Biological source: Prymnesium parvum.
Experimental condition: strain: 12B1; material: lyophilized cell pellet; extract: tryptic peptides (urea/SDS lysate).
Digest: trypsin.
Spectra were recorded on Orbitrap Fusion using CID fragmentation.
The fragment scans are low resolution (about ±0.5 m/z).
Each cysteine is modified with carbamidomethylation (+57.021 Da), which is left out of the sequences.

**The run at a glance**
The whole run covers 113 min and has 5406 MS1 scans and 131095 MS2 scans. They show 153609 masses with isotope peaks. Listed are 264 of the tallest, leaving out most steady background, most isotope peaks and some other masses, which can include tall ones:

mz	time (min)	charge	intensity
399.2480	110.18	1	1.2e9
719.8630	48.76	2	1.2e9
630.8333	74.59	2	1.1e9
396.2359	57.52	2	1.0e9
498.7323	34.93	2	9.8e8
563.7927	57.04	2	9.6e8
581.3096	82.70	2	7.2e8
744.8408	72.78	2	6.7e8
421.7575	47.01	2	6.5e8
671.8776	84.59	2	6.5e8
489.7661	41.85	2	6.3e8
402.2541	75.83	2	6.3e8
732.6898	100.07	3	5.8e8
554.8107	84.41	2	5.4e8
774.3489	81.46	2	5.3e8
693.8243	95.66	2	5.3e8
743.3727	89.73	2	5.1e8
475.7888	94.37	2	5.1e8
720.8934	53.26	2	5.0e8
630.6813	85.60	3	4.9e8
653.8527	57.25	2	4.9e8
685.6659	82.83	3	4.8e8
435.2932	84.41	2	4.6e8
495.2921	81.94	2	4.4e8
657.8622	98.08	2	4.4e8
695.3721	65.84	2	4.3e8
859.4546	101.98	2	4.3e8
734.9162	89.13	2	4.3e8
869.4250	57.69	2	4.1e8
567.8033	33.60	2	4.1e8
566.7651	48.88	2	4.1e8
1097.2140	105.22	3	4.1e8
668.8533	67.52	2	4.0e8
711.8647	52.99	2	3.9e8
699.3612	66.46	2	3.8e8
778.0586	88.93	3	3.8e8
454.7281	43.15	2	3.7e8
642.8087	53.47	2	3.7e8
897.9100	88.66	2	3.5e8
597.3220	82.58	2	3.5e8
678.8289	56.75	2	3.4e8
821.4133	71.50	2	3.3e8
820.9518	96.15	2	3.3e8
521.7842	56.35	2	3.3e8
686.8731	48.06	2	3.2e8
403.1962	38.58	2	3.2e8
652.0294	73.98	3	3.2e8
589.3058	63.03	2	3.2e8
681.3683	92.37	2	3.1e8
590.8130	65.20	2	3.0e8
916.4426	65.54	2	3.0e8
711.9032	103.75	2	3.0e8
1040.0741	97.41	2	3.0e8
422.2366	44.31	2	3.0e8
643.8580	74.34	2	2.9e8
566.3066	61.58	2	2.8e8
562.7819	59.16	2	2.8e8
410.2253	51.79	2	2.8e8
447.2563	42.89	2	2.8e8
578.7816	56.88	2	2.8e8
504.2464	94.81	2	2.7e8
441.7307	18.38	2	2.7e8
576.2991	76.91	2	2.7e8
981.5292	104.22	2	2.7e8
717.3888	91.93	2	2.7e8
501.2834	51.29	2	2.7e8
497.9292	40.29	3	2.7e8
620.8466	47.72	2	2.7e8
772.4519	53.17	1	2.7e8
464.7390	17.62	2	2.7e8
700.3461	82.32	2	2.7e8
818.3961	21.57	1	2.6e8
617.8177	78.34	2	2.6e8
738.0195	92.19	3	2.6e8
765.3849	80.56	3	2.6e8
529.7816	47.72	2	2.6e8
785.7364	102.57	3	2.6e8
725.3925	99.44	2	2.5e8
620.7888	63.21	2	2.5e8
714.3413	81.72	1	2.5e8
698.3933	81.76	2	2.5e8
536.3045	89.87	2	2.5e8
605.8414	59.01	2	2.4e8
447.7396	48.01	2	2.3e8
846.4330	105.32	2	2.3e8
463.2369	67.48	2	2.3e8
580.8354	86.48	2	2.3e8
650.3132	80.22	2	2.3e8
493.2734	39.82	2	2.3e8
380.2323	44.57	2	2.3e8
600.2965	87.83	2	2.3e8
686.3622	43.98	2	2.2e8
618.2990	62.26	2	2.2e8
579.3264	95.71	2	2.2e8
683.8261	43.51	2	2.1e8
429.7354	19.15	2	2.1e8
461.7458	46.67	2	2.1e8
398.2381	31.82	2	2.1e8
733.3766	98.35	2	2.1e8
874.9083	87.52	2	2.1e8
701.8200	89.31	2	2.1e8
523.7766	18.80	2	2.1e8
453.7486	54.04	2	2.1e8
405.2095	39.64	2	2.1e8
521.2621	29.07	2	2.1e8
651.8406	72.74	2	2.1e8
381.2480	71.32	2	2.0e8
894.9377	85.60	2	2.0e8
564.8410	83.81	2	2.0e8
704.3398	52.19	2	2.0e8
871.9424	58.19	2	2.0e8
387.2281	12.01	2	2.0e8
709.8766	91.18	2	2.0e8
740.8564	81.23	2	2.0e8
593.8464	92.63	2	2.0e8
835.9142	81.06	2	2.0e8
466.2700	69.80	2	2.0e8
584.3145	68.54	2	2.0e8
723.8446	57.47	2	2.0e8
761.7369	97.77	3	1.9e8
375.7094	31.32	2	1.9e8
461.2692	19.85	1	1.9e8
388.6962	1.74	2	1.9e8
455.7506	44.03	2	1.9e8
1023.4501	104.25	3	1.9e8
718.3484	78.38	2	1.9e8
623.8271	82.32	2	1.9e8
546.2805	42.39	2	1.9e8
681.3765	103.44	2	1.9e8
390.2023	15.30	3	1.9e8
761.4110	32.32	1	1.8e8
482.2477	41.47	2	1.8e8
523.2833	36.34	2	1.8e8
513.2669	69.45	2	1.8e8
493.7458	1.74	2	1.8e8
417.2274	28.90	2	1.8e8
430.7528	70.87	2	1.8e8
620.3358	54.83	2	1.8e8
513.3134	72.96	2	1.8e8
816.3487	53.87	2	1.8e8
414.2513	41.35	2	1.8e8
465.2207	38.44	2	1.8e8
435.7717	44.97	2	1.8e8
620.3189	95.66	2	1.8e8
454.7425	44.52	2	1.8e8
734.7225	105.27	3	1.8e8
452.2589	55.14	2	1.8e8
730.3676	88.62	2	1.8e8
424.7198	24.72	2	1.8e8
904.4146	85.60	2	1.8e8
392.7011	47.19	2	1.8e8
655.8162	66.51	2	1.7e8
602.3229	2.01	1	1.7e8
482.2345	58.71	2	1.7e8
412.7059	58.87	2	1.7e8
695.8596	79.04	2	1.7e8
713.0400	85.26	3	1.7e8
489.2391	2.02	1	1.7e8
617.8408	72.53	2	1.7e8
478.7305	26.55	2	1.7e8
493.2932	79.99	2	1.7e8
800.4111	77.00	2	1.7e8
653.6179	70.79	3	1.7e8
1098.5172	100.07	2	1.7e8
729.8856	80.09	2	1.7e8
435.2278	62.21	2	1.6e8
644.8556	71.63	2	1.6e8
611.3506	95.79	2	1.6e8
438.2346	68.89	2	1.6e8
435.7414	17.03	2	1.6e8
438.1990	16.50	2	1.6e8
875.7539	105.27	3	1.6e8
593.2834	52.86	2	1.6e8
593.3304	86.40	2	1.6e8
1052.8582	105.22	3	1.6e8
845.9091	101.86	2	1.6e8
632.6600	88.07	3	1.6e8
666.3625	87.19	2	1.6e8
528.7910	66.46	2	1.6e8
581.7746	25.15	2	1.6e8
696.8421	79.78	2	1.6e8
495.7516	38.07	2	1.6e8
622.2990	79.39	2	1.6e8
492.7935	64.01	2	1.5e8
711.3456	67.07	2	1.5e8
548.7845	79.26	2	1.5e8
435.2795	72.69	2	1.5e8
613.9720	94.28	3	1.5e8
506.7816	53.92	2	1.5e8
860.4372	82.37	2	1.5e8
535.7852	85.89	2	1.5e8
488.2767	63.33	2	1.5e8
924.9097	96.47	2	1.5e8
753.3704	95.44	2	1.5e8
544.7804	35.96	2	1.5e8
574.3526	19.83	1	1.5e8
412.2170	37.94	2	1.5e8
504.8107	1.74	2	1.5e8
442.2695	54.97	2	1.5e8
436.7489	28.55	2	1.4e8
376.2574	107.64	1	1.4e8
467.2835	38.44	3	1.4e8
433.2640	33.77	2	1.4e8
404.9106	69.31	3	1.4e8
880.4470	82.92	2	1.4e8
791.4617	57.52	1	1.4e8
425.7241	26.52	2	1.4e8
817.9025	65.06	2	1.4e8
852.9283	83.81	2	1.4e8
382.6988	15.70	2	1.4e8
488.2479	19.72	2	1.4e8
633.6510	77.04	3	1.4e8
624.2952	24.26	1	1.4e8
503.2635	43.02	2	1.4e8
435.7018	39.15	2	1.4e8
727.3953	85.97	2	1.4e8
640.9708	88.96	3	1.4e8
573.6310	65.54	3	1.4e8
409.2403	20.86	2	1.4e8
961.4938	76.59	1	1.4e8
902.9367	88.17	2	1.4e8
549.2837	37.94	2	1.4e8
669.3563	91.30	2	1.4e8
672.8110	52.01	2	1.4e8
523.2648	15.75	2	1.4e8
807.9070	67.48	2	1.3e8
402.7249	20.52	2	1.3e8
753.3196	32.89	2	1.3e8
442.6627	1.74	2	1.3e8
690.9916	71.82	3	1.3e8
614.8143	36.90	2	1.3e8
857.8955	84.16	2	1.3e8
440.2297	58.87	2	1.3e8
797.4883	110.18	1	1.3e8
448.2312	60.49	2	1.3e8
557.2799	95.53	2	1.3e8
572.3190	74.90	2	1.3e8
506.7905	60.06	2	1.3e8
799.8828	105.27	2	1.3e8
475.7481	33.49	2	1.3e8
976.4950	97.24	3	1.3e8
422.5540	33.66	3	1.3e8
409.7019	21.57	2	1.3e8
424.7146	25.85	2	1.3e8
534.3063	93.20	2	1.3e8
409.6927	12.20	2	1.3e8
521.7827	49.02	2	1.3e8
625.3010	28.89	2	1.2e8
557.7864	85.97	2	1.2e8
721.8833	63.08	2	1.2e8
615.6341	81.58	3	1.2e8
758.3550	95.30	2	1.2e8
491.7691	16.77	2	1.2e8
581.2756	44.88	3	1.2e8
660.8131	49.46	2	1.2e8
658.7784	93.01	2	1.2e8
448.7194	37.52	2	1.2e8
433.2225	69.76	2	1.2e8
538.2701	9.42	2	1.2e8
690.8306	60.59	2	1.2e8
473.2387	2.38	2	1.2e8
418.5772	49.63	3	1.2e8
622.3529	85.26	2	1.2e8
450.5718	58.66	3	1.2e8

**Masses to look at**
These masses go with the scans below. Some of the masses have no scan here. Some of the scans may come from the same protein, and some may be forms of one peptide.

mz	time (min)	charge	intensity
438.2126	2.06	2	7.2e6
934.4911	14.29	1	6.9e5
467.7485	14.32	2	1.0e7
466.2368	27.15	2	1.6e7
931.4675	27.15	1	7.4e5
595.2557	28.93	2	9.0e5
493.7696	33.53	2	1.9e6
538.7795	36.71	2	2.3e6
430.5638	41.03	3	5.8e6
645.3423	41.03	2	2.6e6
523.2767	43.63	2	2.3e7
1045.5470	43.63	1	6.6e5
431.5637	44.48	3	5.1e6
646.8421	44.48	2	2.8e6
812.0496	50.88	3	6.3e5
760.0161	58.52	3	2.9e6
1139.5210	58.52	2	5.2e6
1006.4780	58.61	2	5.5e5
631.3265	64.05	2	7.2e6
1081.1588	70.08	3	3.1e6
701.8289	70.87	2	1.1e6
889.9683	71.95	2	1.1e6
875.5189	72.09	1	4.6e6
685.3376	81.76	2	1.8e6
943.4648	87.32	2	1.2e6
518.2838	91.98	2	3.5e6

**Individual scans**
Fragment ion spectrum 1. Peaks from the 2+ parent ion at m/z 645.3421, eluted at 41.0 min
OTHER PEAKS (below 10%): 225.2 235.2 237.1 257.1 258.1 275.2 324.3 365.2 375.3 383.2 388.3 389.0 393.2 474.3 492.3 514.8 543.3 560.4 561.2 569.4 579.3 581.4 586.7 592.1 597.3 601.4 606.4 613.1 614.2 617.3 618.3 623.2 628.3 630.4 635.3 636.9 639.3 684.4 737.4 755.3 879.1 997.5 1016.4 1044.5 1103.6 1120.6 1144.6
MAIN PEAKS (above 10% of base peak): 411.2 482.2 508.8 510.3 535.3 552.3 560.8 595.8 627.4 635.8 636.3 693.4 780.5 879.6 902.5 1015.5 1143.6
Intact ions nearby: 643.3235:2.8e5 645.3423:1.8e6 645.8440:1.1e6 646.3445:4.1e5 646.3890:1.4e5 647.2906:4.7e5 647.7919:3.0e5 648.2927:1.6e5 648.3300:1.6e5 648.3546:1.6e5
Explained peaks:
y2 275.2
y3 388.3
y4 535.3
y5 606.4
y6 693.4
y7 780.5
y8 879.6
y10 1103.6
y10^2 552.3
y11^2 595.8
b4 411.2
b5 510.3
b6 597.3
b7 684.4
b8 755.3
b9 902.5
b10 1015.5
b11 1143.6
y2-17 258.1
y10-18^2 543.3
b4-18 393.2
b5-18 492.3
b6-18 579.3
b8-18 737.4
b10-18 997.5
a4 383.2
a5 482.2
a6 569.4
y9^2 or b10^2 508.8
prec-18^2 636.3
b10 iso1 1016.4
b11 iso1 1144.6
Candidates, best first:
* VSSHVSSAFLQK - 0.99

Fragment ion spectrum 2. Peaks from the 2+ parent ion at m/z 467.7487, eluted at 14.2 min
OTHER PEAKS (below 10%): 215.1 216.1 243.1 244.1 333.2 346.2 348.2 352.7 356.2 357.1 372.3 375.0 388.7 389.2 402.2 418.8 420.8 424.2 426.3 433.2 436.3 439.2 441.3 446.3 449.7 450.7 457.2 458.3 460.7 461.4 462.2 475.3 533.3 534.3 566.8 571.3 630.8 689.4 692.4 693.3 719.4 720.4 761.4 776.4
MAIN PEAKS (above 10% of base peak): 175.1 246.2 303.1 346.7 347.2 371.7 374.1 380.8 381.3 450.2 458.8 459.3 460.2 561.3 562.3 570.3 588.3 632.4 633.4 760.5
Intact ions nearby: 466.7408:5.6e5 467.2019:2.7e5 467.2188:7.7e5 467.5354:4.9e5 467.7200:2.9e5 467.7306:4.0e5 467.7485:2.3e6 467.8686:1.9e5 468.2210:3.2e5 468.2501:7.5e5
Explained peaks:
y2 246.2
y3 347.2
y5 561.3
y6 632.4
y7^2 380.8
b3 303.1
b4 374.1
b5 475.3
b6 588.3
b7 689.4
y7-18^2 371.7
b4-18 356.2
b5-18 457.2
b6-18 570.3
a4 346.2
b2 or y1 175.1
y7 or b8 760.5
prec-18^2 458.8
b4 iso1 375.0
y5 iso1 562.3
y6 iso1 633.4
Candidates, best first:
* SSQATITAR - 0.99

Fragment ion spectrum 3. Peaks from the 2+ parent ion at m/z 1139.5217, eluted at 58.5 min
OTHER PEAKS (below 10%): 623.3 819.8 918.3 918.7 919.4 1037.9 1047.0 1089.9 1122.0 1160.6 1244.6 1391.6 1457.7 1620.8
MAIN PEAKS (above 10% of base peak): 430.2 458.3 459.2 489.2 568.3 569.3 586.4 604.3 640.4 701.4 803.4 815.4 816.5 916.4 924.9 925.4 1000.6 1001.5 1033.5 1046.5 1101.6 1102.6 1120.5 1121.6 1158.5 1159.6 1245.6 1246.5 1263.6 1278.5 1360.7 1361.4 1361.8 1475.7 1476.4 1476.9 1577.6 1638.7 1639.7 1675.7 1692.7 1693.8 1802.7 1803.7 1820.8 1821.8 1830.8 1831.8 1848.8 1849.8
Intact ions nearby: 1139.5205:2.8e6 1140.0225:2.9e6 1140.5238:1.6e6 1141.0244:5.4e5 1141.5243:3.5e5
Explained peaks:
y4 458.3
y5 586.4
y6 701.4
y7 815.4
y9 1000.6
y10 1101.6
y11 1158.5
y12 1245.6
y13 1360.7
y14 1475.7
y15 1638.7
y15^2 819.8
y17 1848.8
y17^2 924.9
y19^2 1046.5
y20^2 1089.9
b4 430.2
b6 640.4
b7 803.4
b8 918.3
b9 1033.5
b10 1120.5
b12 1278.5
b15 1577.6
b16 1692.7
b17 1820.8
y5-18 568.3
y5-17 569.3
y14-18 1457.7
y15-18 1620.8
y17-18 1830.8
y17-17 1831.8
b6-17 623.3
b16-17 1675.7
b17-18 1802.7
b17-17 1803.7
y4 iso1 459.2
y7 iso1 816.5
y9 iso1 1001.5
y11 iso1 1159.6
y12 iso1 1246.5
y15 iso1 1639.7
b16 iso1 1693.8
b17 iso1 1821.8
y17 iso1 1849.8
Candidates, best first:
* VSNEPIYDDSGTGQNDQPITK - 0.99

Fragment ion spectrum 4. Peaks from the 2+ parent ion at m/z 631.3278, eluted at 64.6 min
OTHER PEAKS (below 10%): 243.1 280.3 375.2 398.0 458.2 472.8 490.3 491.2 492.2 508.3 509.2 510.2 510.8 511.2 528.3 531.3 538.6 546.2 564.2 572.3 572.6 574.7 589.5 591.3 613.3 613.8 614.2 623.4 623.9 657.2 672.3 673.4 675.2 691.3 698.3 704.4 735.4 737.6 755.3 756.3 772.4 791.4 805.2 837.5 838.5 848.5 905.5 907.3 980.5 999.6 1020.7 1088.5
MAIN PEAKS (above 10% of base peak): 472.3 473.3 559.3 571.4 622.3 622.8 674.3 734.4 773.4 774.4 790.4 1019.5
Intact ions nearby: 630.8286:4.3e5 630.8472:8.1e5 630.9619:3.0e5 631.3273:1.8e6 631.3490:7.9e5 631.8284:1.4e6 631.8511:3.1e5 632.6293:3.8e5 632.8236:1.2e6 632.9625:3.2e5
Explained peaks:
y3 375.2
y4 472.3
y5 571.4
y6 734.4
y7 848.5
y8 905.5
y9 1019.5
b2 243.1
b5 528.3
b6 691.3
b7 790.4
b6-17 674.3
b7-18 772.4
b7-17 773.4
prec-18^2 622.3
y5 iso1 572.3
b6-17 iso1 675.2
y6 iso1 735.4
b7-17 iso1 774.4
b7 iso1 791.4
y9 iso1 1020.7
Candidates, best first:
* LENGNYVPSLR - 0.99

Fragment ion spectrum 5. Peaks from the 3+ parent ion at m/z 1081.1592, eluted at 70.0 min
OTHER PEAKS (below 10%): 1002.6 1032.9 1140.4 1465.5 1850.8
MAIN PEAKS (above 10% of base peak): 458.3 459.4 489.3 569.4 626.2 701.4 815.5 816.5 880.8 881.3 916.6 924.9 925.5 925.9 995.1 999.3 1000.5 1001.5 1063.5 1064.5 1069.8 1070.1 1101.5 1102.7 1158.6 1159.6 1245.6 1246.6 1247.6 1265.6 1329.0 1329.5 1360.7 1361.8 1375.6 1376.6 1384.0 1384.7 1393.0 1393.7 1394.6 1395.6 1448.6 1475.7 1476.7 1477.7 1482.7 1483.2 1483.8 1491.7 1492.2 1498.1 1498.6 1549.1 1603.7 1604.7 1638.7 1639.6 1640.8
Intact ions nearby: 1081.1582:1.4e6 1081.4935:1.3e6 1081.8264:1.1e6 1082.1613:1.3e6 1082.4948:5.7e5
Compared with scan 3, the neutral mass is about 963.43 Da heavier. Recurring here: scan 3's y9, y10, y11, y12, y13, y14, y15 and y17^2. Moved by the same mass: that scan's b4 to 1393.7 (b14 here), b6 to 1603.7 (b16 here).
Explained peaks:
y4 458.3
y6 701.4
y7 815.5
y9 1000.5
y10 1101.5
y11 1158.6
y12 1245.6
y13 1360.7
y14 1475.7
y15 1638.7
y17^2 924.9
y29^2 1491.7
b11 1063.5
b14 1393.7
b16 1603.7
b19^2 999.3
b26^2 1329.0
b27^2 1393.0
b29^2 1498.1
y5-17 569.4
b13-18 1246.6
b14-17 1376.6
y26^2 or b14-18 1375.6
y4 iso1 459.4
y7 iso1 816.5
y9 iso1 1001.5
b11 iso1 1064.5
y10 iso1 1102.7
y11 iso1 1159.6
y13 iso1 1361.8
b14 iso1 1394.6
y15 iso1 1639.6
Candidates, best first:
* FLSSGGDDGKVSNEPIYDDSGTGQNDQPITK - 0.99

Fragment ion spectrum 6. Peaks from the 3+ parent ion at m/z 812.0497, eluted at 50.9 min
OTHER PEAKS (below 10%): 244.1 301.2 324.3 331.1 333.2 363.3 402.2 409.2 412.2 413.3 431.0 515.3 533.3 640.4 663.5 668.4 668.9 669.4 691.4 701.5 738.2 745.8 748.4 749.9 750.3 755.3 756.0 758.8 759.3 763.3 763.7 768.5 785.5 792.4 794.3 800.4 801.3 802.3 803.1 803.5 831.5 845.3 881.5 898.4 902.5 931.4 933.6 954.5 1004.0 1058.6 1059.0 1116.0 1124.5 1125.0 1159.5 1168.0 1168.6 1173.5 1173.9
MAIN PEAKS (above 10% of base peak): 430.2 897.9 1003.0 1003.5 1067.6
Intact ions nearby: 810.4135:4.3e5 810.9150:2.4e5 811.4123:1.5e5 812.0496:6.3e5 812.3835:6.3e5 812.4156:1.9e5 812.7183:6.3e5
Relative to scan 3, the neutral mass is about 156.10 Da heavier. The peaks in common include that scan's b4 and b6. Shifted by that mass, divided by the ion's charge: that scan's y15^2 to 897.9 (y16^2 here), y17^2 to 1003.0 (y18^2 here), y19^2 to 1124.5 (y20^2 here), y20^2 to 1168.0 (y21^2 here).
Explained peaks:
y13^2 701.5
y14^2 758.8
y16^2 897.9
y18^2 1003.0
y19^2 1067.6
y20^2 1124.5
y21^2 1168.0
b3 301.2
b4 430.2
b6 640.4
b4-18 412.2
b4-17 413.3
b4 iso1 431.0
Candidates, best first:
* VSNEPIYDDSGTGQNDQPITKR - 0.90

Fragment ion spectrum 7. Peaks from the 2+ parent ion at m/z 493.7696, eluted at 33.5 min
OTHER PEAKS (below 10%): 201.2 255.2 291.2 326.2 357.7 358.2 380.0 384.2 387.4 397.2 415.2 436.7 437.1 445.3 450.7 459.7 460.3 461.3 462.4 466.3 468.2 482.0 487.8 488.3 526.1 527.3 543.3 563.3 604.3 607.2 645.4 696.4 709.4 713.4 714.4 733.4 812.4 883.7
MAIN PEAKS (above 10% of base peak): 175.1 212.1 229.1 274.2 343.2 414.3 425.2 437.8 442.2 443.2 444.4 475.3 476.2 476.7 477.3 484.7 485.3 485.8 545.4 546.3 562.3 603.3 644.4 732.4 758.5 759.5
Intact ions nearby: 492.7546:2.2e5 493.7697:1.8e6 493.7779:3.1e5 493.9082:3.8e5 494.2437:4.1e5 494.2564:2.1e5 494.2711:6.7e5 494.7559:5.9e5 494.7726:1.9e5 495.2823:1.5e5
Explained peaks:
y1 175.1
y2 274.2
y3 387.4
y4 444.4
y5 545.4
y6 644.4
y7 758.5
b2 229.1
b3 343.2
b4 442.2
b5 543.3
b7 713.4
b8 812.4
y5-18 527.3
b2-17 212.1
b3-17 326.2
b4-17 425.2
b7-17 696.4
a2 201.2
a4 414.3
prec-18^2 485.3
b4 iso1 443.2
y4 iso1 445.3
y5 iso1 546.3
y6 iso1 645.4
y7 iso1 759.5
Candidates, best first:
* NNNVTGIVR - 0.99

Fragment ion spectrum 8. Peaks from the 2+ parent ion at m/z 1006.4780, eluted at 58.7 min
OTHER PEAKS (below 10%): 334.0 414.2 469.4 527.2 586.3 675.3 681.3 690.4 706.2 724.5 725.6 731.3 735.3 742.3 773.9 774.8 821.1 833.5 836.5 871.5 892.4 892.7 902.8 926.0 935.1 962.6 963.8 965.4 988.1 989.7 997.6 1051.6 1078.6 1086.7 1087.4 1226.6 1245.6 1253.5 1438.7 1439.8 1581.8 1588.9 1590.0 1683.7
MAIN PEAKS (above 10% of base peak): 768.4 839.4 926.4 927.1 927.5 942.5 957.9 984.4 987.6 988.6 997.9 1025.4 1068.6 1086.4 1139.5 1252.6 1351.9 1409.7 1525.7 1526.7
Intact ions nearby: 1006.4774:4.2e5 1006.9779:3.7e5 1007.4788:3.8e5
Explained peaks:
y6 681.3
y7 768.4
y8 839.4
y9 926.4
y10 1025.4
y12 1252.6
y13 1351.9
y14 1438.7
y15 1525.7
b10 987.6
b11 1086.7
y17-18^2 833.5
b5-18 469.4
b8-18 742.3
b11-18 1068.6
b13-18 1226.6
prec-18^2 997.6
y12 iso1 1253.5
y14 iso1 1439.8
y15 iso1 1526.7
Candidates, best first:
* LSQSASSVNLVSASCDSTAK - 0.99

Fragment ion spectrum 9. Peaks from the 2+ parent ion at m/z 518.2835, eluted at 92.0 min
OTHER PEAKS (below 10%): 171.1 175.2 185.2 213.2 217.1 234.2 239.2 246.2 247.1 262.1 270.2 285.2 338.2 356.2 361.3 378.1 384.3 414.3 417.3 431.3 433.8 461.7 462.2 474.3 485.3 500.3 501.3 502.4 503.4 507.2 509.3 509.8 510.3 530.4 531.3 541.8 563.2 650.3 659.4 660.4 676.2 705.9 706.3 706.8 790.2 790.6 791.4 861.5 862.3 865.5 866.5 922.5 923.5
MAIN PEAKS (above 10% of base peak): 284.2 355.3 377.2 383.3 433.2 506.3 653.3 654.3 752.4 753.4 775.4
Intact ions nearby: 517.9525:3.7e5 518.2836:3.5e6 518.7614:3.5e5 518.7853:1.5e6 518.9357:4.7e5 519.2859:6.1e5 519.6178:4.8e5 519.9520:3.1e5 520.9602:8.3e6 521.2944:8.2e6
Explained peaks:
y1 175.2
y2 246.2
y3 377.2
y4 506.3
y5 653.3
y6 752.4
y7 865.5
y7^2 433.2
y8 922.5
b2 171.1
b3 284.2
b4 383.3
b5 530.4
b6 659.4
b7 790.6
b8 861.5
a4 355.3
a5 502.4
prec-18^2 509.3
y3 iso1 378.1
b4 iso1 384.3
y4 iso1 507.2
b5 iso1 531.3
y5 iso1 654.3
y6 iso1 753.4
b7 iso1 791.4
b8 iso1 862.3
y7 iso1 866.5
y8 iso1 923.5
Candidates, best first:
* LGLVFEMAR - 0.99

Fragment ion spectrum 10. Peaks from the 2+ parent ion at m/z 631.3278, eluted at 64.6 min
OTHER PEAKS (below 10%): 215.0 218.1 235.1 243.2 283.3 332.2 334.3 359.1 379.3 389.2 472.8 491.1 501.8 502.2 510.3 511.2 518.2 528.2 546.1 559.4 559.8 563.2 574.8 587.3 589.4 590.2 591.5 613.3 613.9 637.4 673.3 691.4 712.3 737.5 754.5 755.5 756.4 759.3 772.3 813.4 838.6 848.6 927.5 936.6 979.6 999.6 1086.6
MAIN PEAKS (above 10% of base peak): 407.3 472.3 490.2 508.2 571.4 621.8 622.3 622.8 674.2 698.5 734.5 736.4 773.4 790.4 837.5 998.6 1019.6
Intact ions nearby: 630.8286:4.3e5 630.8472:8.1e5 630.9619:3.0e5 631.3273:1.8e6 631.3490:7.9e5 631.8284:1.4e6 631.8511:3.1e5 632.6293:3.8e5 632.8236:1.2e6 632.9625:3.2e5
Same precursor as scan 4 and at about the same time. The peaks in common include scan 4's b5, b6, b7, y4, y5, y6, y7 and y9.
Explained peaks:
y4 472.3
y5 571.4
y6 734.5
y7 848.6
y9 1019.6
y10^2 574.8
b2 243.2
b5 528.2
b6 691.4
b7 790.4
b6-18 673.3
b6-17 674.2
b7-18 772.3
b7-17 773.4
b5-18 or y9^2 510.3
prec-18^2 622.3
Candidates, best first:
* LENGNYVPSLR - 0.99

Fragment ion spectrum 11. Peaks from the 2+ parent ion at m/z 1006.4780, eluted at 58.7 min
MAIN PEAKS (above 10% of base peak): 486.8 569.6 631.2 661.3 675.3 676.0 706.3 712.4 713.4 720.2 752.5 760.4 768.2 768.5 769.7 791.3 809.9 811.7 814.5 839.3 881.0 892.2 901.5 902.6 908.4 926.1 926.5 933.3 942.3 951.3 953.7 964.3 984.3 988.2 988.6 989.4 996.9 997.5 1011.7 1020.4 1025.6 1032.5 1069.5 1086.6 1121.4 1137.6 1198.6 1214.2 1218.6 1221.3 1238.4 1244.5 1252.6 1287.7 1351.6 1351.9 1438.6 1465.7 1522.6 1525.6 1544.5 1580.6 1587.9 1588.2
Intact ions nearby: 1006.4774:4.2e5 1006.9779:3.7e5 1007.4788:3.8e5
Same precursor as scan 8 and at about the same time. The peaks in common include that scan's y7, y8, y9, y10, y12, y13, y14 and y15.
Explained peaks:
y7 768.2
y8 839.3
y9 926.5
y10 1025.6
y12 1252.6
y13 1351.6
y14 1438.6
y15 1525.6
b7 661.3
b8 760.4
b11 1086.6
b13 1244.5
y9-18 908.4
b11-17 1069.5
prec-18^2 997.5
Candidates, best first:
* LSQSASSVNLVSASCDSTAK - 0.90

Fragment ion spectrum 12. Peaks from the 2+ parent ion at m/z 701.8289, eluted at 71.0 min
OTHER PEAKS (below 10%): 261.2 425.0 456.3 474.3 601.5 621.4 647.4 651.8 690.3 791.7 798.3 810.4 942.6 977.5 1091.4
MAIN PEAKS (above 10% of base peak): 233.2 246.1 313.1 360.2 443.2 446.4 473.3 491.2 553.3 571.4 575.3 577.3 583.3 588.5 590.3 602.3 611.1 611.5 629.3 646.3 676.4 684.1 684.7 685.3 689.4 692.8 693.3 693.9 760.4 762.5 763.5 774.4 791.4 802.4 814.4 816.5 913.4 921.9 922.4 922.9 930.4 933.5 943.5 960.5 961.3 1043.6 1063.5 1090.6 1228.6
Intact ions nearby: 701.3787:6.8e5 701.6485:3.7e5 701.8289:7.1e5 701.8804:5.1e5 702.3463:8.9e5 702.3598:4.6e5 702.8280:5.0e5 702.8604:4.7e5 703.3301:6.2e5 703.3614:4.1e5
Explained peaks:
y2 246.1
y4 446.4
y5 575.3
y6 646.3
y7 774.4
y8 960.5
b4 443.2
b5 629.3
b11 1228.6
y8-17 943.5
b7-18 810.4
prec-18^2 692.8
y6 iso1 647.4
Candidates, best first:
* EAELWQAEAEAR - 0.99

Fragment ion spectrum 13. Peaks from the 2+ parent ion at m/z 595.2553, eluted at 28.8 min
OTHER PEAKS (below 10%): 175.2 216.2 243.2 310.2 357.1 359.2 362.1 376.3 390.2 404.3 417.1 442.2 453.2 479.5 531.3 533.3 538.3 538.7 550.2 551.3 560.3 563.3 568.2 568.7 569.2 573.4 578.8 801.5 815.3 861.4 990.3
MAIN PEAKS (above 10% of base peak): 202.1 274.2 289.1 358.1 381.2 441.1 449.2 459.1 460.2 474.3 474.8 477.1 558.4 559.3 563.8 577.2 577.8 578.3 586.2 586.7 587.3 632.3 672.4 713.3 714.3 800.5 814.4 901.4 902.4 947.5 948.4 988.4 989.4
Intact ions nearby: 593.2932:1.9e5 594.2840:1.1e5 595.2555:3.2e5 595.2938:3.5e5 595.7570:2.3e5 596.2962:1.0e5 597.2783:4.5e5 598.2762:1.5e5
Explained peaks:
y1 175.2
y3 453.2
y5 713.3
y5^2 357.1
y6 814.4
y7 901.4
y8 988.4
y9^2 538.7
b2 202.1
b3 289.1
b5 477.1
b4-18 358.1
b5-18 459.1
a5 449.2
prec-18^2 586.2
y5 iso1 714.3
y6 iso1 815.3
y7 iso1 902.4
y8 iso1 989.4
Candidates, best first:
* NSSSTPYYDR - 0.99

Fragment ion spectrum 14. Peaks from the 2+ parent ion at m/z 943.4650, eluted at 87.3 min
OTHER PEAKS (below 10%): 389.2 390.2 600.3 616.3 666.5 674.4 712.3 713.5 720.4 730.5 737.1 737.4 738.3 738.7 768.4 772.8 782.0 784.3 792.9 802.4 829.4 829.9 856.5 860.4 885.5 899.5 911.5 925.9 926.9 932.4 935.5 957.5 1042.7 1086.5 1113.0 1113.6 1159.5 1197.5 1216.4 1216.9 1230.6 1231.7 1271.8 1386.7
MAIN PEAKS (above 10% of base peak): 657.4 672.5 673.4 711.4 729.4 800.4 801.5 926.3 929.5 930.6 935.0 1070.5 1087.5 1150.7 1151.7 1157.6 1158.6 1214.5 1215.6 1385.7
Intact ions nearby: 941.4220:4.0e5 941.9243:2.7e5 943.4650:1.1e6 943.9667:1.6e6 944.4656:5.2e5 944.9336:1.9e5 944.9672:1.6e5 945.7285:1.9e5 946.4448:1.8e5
Explained peaks:
y3 389.2
y6 672.5
y7 800.4
y8 929.5
y9 1042.7
y10 1157.6
y15^2 829.4
b6 616.3
b7 729.4
b9 957.5
b10 1086.5
b11 1214.5
y8-18 911.5
b7-18 711.4
b11-17 1197.5
y6 iso1 673.4
Candidates, best first:
* EVMAANLDLEQPGETLR - 0.99

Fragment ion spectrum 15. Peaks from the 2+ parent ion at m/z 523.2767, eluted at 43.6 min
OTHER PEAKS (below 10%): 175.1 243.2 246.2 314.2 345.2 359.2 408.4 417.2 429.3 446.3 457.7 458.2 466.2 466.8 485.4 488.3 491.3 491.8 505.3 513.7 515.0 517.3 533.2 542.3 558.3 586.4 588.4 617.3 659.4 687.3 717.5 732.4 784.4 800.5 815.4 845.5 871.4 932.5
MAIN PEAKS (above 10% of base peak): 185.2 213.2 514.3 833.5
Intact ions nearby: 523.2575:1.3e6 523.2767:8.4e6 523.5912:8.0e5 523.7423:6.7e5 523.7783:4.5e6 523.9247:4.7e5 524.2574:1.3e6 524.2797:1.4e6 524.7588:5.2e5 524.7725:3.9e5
Explained peaks:
y1 175.1
y2 246.2
y3 359.2
y4 488.3
y5 617.3
y6 732.4
y7 833.5
y7^2 417.2
y8 932.5
b2 213.2
b3 314.2
b4 429.3
b5 558.3
b6 687.3
b7 800.5
b8 871.4
a2 185.2
prec-18^2 514.3
Candidates, best first:
* LVTDEEIAR - 0.99

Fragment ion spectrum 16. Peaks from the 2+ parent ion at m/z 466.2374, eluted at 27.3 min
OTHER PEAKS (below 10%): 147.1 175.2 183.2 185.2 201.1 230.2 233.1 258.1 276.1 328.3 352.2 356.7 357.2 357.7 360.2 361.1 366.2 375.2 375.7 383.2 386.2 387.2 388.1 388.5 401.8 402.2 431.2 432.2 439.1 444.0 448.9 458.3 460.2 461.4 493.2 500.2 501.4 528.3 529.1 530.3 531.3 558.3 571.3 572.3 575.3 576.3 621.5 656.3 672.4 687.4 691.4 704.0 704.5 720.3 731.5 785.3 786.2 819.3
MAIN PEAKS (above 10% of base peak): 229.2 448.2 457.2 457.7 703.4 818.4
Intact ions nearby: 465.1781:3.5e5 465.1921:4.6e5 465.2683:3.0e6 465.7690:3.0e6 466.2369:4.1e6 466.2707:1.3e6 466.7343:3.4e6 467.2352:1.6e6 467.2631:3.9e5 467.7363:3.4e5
Explained peaks:
y2 276.1
y4 460.2
y5 575.3
y6 703.4
y6^2 352.2
y7 818.4
b2 229.2
b3 357.2
b6 656.3
y5-17 558.3
a2 201.1
prec-18^2 457.2
y5 iso1 576.3
y7 iso1 819.3
Candidates, best first:
* IDQDAIEK - 0.85

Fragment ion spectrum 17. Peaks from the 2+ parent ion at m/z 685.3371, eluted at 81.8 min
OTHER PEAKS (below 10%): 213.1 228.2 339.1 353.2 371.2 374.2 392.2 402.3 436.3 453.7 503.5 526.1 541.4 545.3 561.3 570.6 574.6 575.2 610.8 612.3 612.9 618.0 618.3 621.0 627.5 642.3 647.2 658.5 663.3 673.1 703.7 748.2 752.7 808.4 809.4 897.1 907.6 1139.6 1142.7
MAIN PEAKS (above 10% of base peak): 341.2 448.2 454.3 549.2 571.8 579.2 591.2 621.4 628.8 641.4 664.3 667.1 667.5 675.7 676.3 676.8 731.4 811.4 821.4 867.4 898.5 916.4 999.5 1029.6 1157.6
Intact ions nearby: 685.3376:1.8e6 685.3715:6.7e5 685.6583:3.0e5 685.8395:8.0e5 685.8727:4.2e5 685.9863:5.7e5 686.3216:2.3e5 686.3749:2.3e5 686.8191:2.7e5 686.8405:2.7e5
Explained peaks:
y3 448.2
y4 549.2
y5 664.3
y6 811.4
y7 898.5
y8 999.5
y10 1157.6
y10^2 579.2
y11^2 628.8
b2 213.1
b4 371.2
b8 821.4
y5-17 647.2
y10-18 1139.6
b4-18 353.2
b5-18 454.3
b6-18 541.4
prec-18^2 676.3
Candidates, best first:
* LVGTTSFDTSWR - 0.99

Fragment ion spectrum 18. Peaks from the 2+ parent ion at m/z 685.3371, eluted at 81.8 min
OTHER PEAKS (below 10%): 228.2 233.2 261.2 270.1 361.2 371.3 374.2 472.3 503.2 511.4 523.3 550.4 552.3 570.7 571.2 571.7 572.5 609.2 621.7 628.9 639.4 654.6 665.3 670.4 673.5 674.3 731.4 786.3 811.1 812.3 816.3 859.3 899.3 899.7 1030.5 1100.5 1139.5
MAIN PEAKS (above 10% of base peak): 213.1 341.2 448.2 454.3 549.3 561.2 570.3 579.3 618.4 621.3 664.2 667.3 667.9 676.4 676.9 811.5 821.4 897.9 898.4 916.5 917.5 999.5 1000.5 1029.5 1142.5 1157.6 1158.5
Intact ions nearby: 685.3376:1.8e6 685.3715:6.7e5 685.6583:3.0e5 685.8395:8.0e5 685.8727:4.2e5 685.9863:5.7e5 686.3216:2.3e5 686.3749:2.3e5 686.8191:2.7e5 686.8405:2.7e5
The same precursor as scan 17 and at about the same time. Recurring here: that scan's y4, y5, y6, y7, y8, y10, y10^2 and y11^2.
Explained peaks:
y2 361.2
y3 448.2
y4 549.3
y5 664.2
y6 811.5
y7 898.4
y8 999.5
y9 1100.5
y10 1157.6
y10^2 579.3
y11^2 628.9
b2 213.1
b3 270.1
b4 371.3
b5 472.3
b8 821.4
y10-18 1139.5
y10-18^2 570.3
b5-18 454.3
prec-18^2 676.4
y4 iso1 550.4
y5 iso1 665.3
y6 iso1 812.3
y7 iso1 899.3
y8 iso1 1000.5
y10 iso1 1158.5
Candidates, best first:
* LVGTTSFDTSWR - 0.99

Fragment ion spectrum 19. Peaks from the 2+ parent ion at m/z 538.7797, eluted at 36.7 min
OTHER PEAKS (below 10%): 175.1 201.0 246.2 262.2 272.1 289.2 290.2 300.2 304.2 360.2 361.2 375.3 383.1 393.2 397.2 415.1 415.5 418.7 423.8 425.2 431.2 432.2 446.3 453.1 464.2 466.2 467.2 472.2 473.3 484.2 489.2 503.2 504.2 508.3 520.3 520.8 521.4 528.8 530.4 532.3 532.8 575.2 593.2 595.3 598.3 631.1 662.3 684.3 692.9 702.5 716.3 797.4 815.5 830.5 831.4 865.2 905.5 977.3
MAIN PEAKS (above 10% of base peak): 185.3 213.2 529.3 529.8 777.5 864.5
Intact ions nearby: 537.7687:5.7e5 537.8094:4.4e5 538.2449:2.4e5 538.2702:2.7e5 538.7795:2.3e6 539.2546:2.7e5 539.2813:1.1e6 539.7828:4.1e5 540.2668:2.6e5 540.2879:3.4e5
Explained peaks:
y1 175.1
y2 262.2
y3 375.3
y4 446.3
y6 662.3
y7 777.5
y8 864.5
b2 213.2
b3 300.2
b4 415.1
b7 702.5
b8 815.5
b5-18 484.2
b7-18 684.3
a2 185.3
a3 272.1
prec-18^2 529.8
Candidates, best first:
* VLSDSEAISR - 0.99

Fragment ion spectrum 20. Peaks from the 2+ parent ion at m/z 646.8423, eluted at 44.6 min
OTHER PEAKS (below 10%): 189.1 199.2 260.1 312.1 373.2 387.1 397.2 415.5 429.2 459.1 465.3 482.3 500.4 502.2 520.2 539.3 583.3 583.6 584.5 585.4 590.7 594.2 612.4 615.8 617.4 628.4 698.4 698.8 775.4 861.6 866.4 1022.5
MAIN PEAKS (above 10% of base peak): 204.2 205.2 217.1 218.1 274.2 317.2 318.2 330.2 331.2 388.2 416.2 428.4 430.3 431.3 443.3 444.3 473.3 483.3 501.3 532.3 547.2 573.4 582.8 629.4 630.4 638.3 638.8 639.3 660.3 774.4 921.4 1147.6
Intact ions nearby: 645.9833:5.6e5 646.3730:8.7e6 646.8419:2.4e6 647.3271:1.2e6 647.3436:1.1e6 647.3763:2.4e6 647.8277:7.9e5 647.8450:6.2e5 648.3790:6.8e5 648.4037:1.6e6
Explained peaks:
y2 260.1
y3 331.2
y4 428.4
b2 217.1
b2-18 199.2
a2 189.1
prec-18^2 638.3
prec-17^2 638.8
Candidates, best first:
* ESSEYLRPALK - 0.80

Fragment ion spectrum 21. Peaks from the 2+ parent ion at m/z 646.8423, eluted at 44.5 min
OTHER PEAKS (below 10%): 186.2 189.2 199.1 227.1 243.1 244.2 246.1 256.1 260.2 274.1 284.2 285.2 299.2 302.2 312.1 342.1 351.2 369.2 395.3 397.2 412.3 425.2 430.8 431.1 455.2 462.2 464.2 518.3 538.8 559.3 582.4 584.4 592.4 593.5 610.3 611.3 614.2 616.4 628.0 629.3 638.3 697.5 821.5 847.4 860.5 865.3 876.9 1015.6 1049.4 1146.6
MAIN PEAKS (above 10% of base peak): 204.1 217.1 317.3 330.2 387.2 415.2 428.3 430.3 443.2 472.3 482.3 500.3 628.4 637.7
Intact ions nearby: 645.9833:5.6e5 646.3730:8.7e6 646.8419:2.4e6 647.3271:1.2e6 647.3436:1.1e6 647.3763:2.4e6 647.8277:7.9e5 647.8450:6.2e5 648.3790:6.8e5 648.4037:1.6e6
Explained peaks:
y2 260.2
y4 428.3
y5 584.4
y6 697.5
y7 860.5
y7^2 430.8
y9^2 538.8
y10^2 582.4
b2 217.1
b7 865.3
y2-17 243.1
b2-18 199.1
b4-18 415.2
b7-18 847.4
b9-18 1015.6
a2 189.2
prec-18^2 637.7
Candidates, best first:
* ESSEYLRPALK - 0.99

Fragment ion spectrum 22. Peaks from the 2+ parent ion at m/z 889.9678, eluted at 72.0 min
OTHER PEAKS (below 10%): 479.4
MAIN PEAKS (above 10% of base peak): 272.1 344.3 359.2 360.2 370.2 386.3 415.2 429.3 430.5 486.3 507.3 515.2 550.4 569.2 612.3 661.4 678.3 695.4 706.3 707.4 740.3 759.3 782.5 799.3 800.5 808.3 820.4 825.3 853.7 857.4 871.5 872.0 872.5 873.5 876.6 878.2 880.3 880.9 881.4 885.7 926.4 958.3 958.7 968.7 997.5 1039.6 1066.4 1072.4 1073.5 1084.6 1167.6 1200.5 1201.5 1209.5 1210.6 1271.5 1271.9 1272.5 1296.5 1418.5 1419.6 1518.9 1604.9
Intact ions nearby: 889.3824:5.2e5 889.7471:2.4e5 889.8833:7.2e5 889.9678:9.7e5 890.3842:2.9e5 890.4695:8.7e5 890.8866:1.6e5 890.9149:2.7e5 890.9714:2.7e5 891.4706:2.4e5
Explained peaks:
y6 695.4
y7 782.5
y8 853.7
y9 968.7
y10 1039.6
y11 1167.6
b3 370.2
b5 612.3
b9 997.5
b10 1084.6
b15 1604.9
prec-18^2 880.9
Candidates, best first:
* LQQLEQADASPNPLVR - 0.99

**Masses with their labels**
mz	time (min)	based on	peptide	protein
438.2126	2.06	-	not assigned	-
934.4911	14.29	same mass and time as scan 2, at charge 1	SSQATITAR	Uncharacterized protein (A0AB34J568)
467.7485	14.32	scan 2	SSQATITAR	Uncharacterized protein (A0AB34J568)
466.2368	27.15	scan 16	IDQDAIEK	Uncharacterized protein (A0AB34JKZ6)
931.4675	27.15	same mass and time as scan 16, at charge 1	IDQDAIEK	Uncharacterized protein (A0AB34JKZ6)
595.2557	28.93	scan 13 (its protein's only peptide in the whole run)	NSSSTPYYDR	RRM domain-containing protein (A0AB34J8T5) (rests on one peptide)
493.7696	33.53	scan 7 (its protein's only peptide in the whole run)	NNNVTGIVR	protein-tyrosine-phosphatase (A0AB34JNW4) (rests on one peptide)
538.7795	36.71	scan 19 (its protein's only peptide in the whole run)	VLSDSEAISR	Uncharacterized protein (A0AB34J1X0) (rests on one peptide)
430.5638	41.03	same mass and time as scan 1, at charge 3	VSSHVSSAFLQK	Uncharacterized protein (A0AB34J568)
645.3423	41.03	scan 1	VSSHVSSAFLQK	Uncharacterized protein (A0AB34J568)
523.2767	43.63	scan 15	LVTDEEIAR	Uncharacterized protein (A0AB34JKZ6)
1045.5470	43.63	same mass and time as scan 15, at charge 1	LVTDEEIAR	Uncharacterized protein (A0AB34JKZ6)
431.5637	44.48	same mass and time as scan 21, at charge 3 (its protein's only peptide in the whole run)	ESSEYLRPALK	Uncharacterized protein (A0AB34JKI9) (rests on one peptide)
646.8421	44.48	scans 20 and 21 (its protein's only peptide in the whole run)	ESSEYLRPALK	Uncharacterized protein (A0AB34JKI9) (rests on one peptide)
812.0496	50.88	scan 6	VSNEPIYDDSGTGQNDQPITKR	Uncharacterized protein (A0AB34JKZ6)
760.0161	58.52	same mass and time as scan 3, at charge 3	VSNEPIYDDSGTGQNDQPITK	Uncharacterized protein (A0AB34JKZ6)
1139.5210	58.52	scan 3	VSNEPIYDDSGTGQNDQPITK	Uncharacterized protein (A0AB34JKZ6)
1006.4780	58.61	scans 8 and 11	LSQSASSVNLVSASCDSTAK	Pre-mRNA processing factor 4 (PRP4)-like domain-containing protein (A0AB34JU43)
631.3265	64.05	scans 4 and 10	LENGNYVPSLR	Uncharacterized protein (A0AB34J568)
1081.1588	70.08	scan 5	FLSSGGDDGKVSNEPIYDDSGTGQNDQPITK	Uncharacterized protein (A0AB34JKZ6)
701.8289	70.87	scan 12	EAELWQAEAEAR	Uncharacterized protein (A0AB34IF13)
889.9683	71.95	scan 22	LQQLEQADASPNPLVR	Uncharacterized protein (A0AB34IF13)
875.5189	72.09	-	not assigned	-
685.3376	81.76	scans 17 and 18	LVGTTSFDTSWR	Pre-mRNA processing factor 4 (PRP4)-like domain-containing protein (A0AB34JU43)
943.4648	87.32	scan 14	EVMAANLDLEQPGETLR	Pre-mRNA processing factor 4 (PRP4)-like domain-containing protein (A0AB34JU43)
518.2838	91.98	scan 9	LGLVFEMAR	Uncharacterized protein (A0AB34J568)

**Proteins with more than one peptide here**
- Scans 1, 2, 4, 9 and 10: 4 peptides of Uncharacterized protein (AB1Y20_004969, A0AB34J568). These scans cover residues 590-598, 601-611, 621-632 and 655-663 of its 665 residues.
- Scans 3, 5, 6, 15 and 16: 5 peptides of Uncharacterized protein (AB1Y20_021338, A0AB34JKZ6). These scans cover residues 99-130, 135-143 and 152-159 of its 171 residues.
- Scans 8, 11, 14, 17 and 18: 3 peptides of Pre-mRNA processing factor 4 (PRP4)-like domain-containing protein (AB1Y20_019337, A0AB34JU43). These scans cover residues 100-116, 274-293 and 324-335 of its 507 residues.
- Scans 12 and 22: 2 peptides of Uncharacterized protein (AB1Y20_016371, A0AB34IF13). These scans cover residues 69-80 and 310-325 of its 429 residues.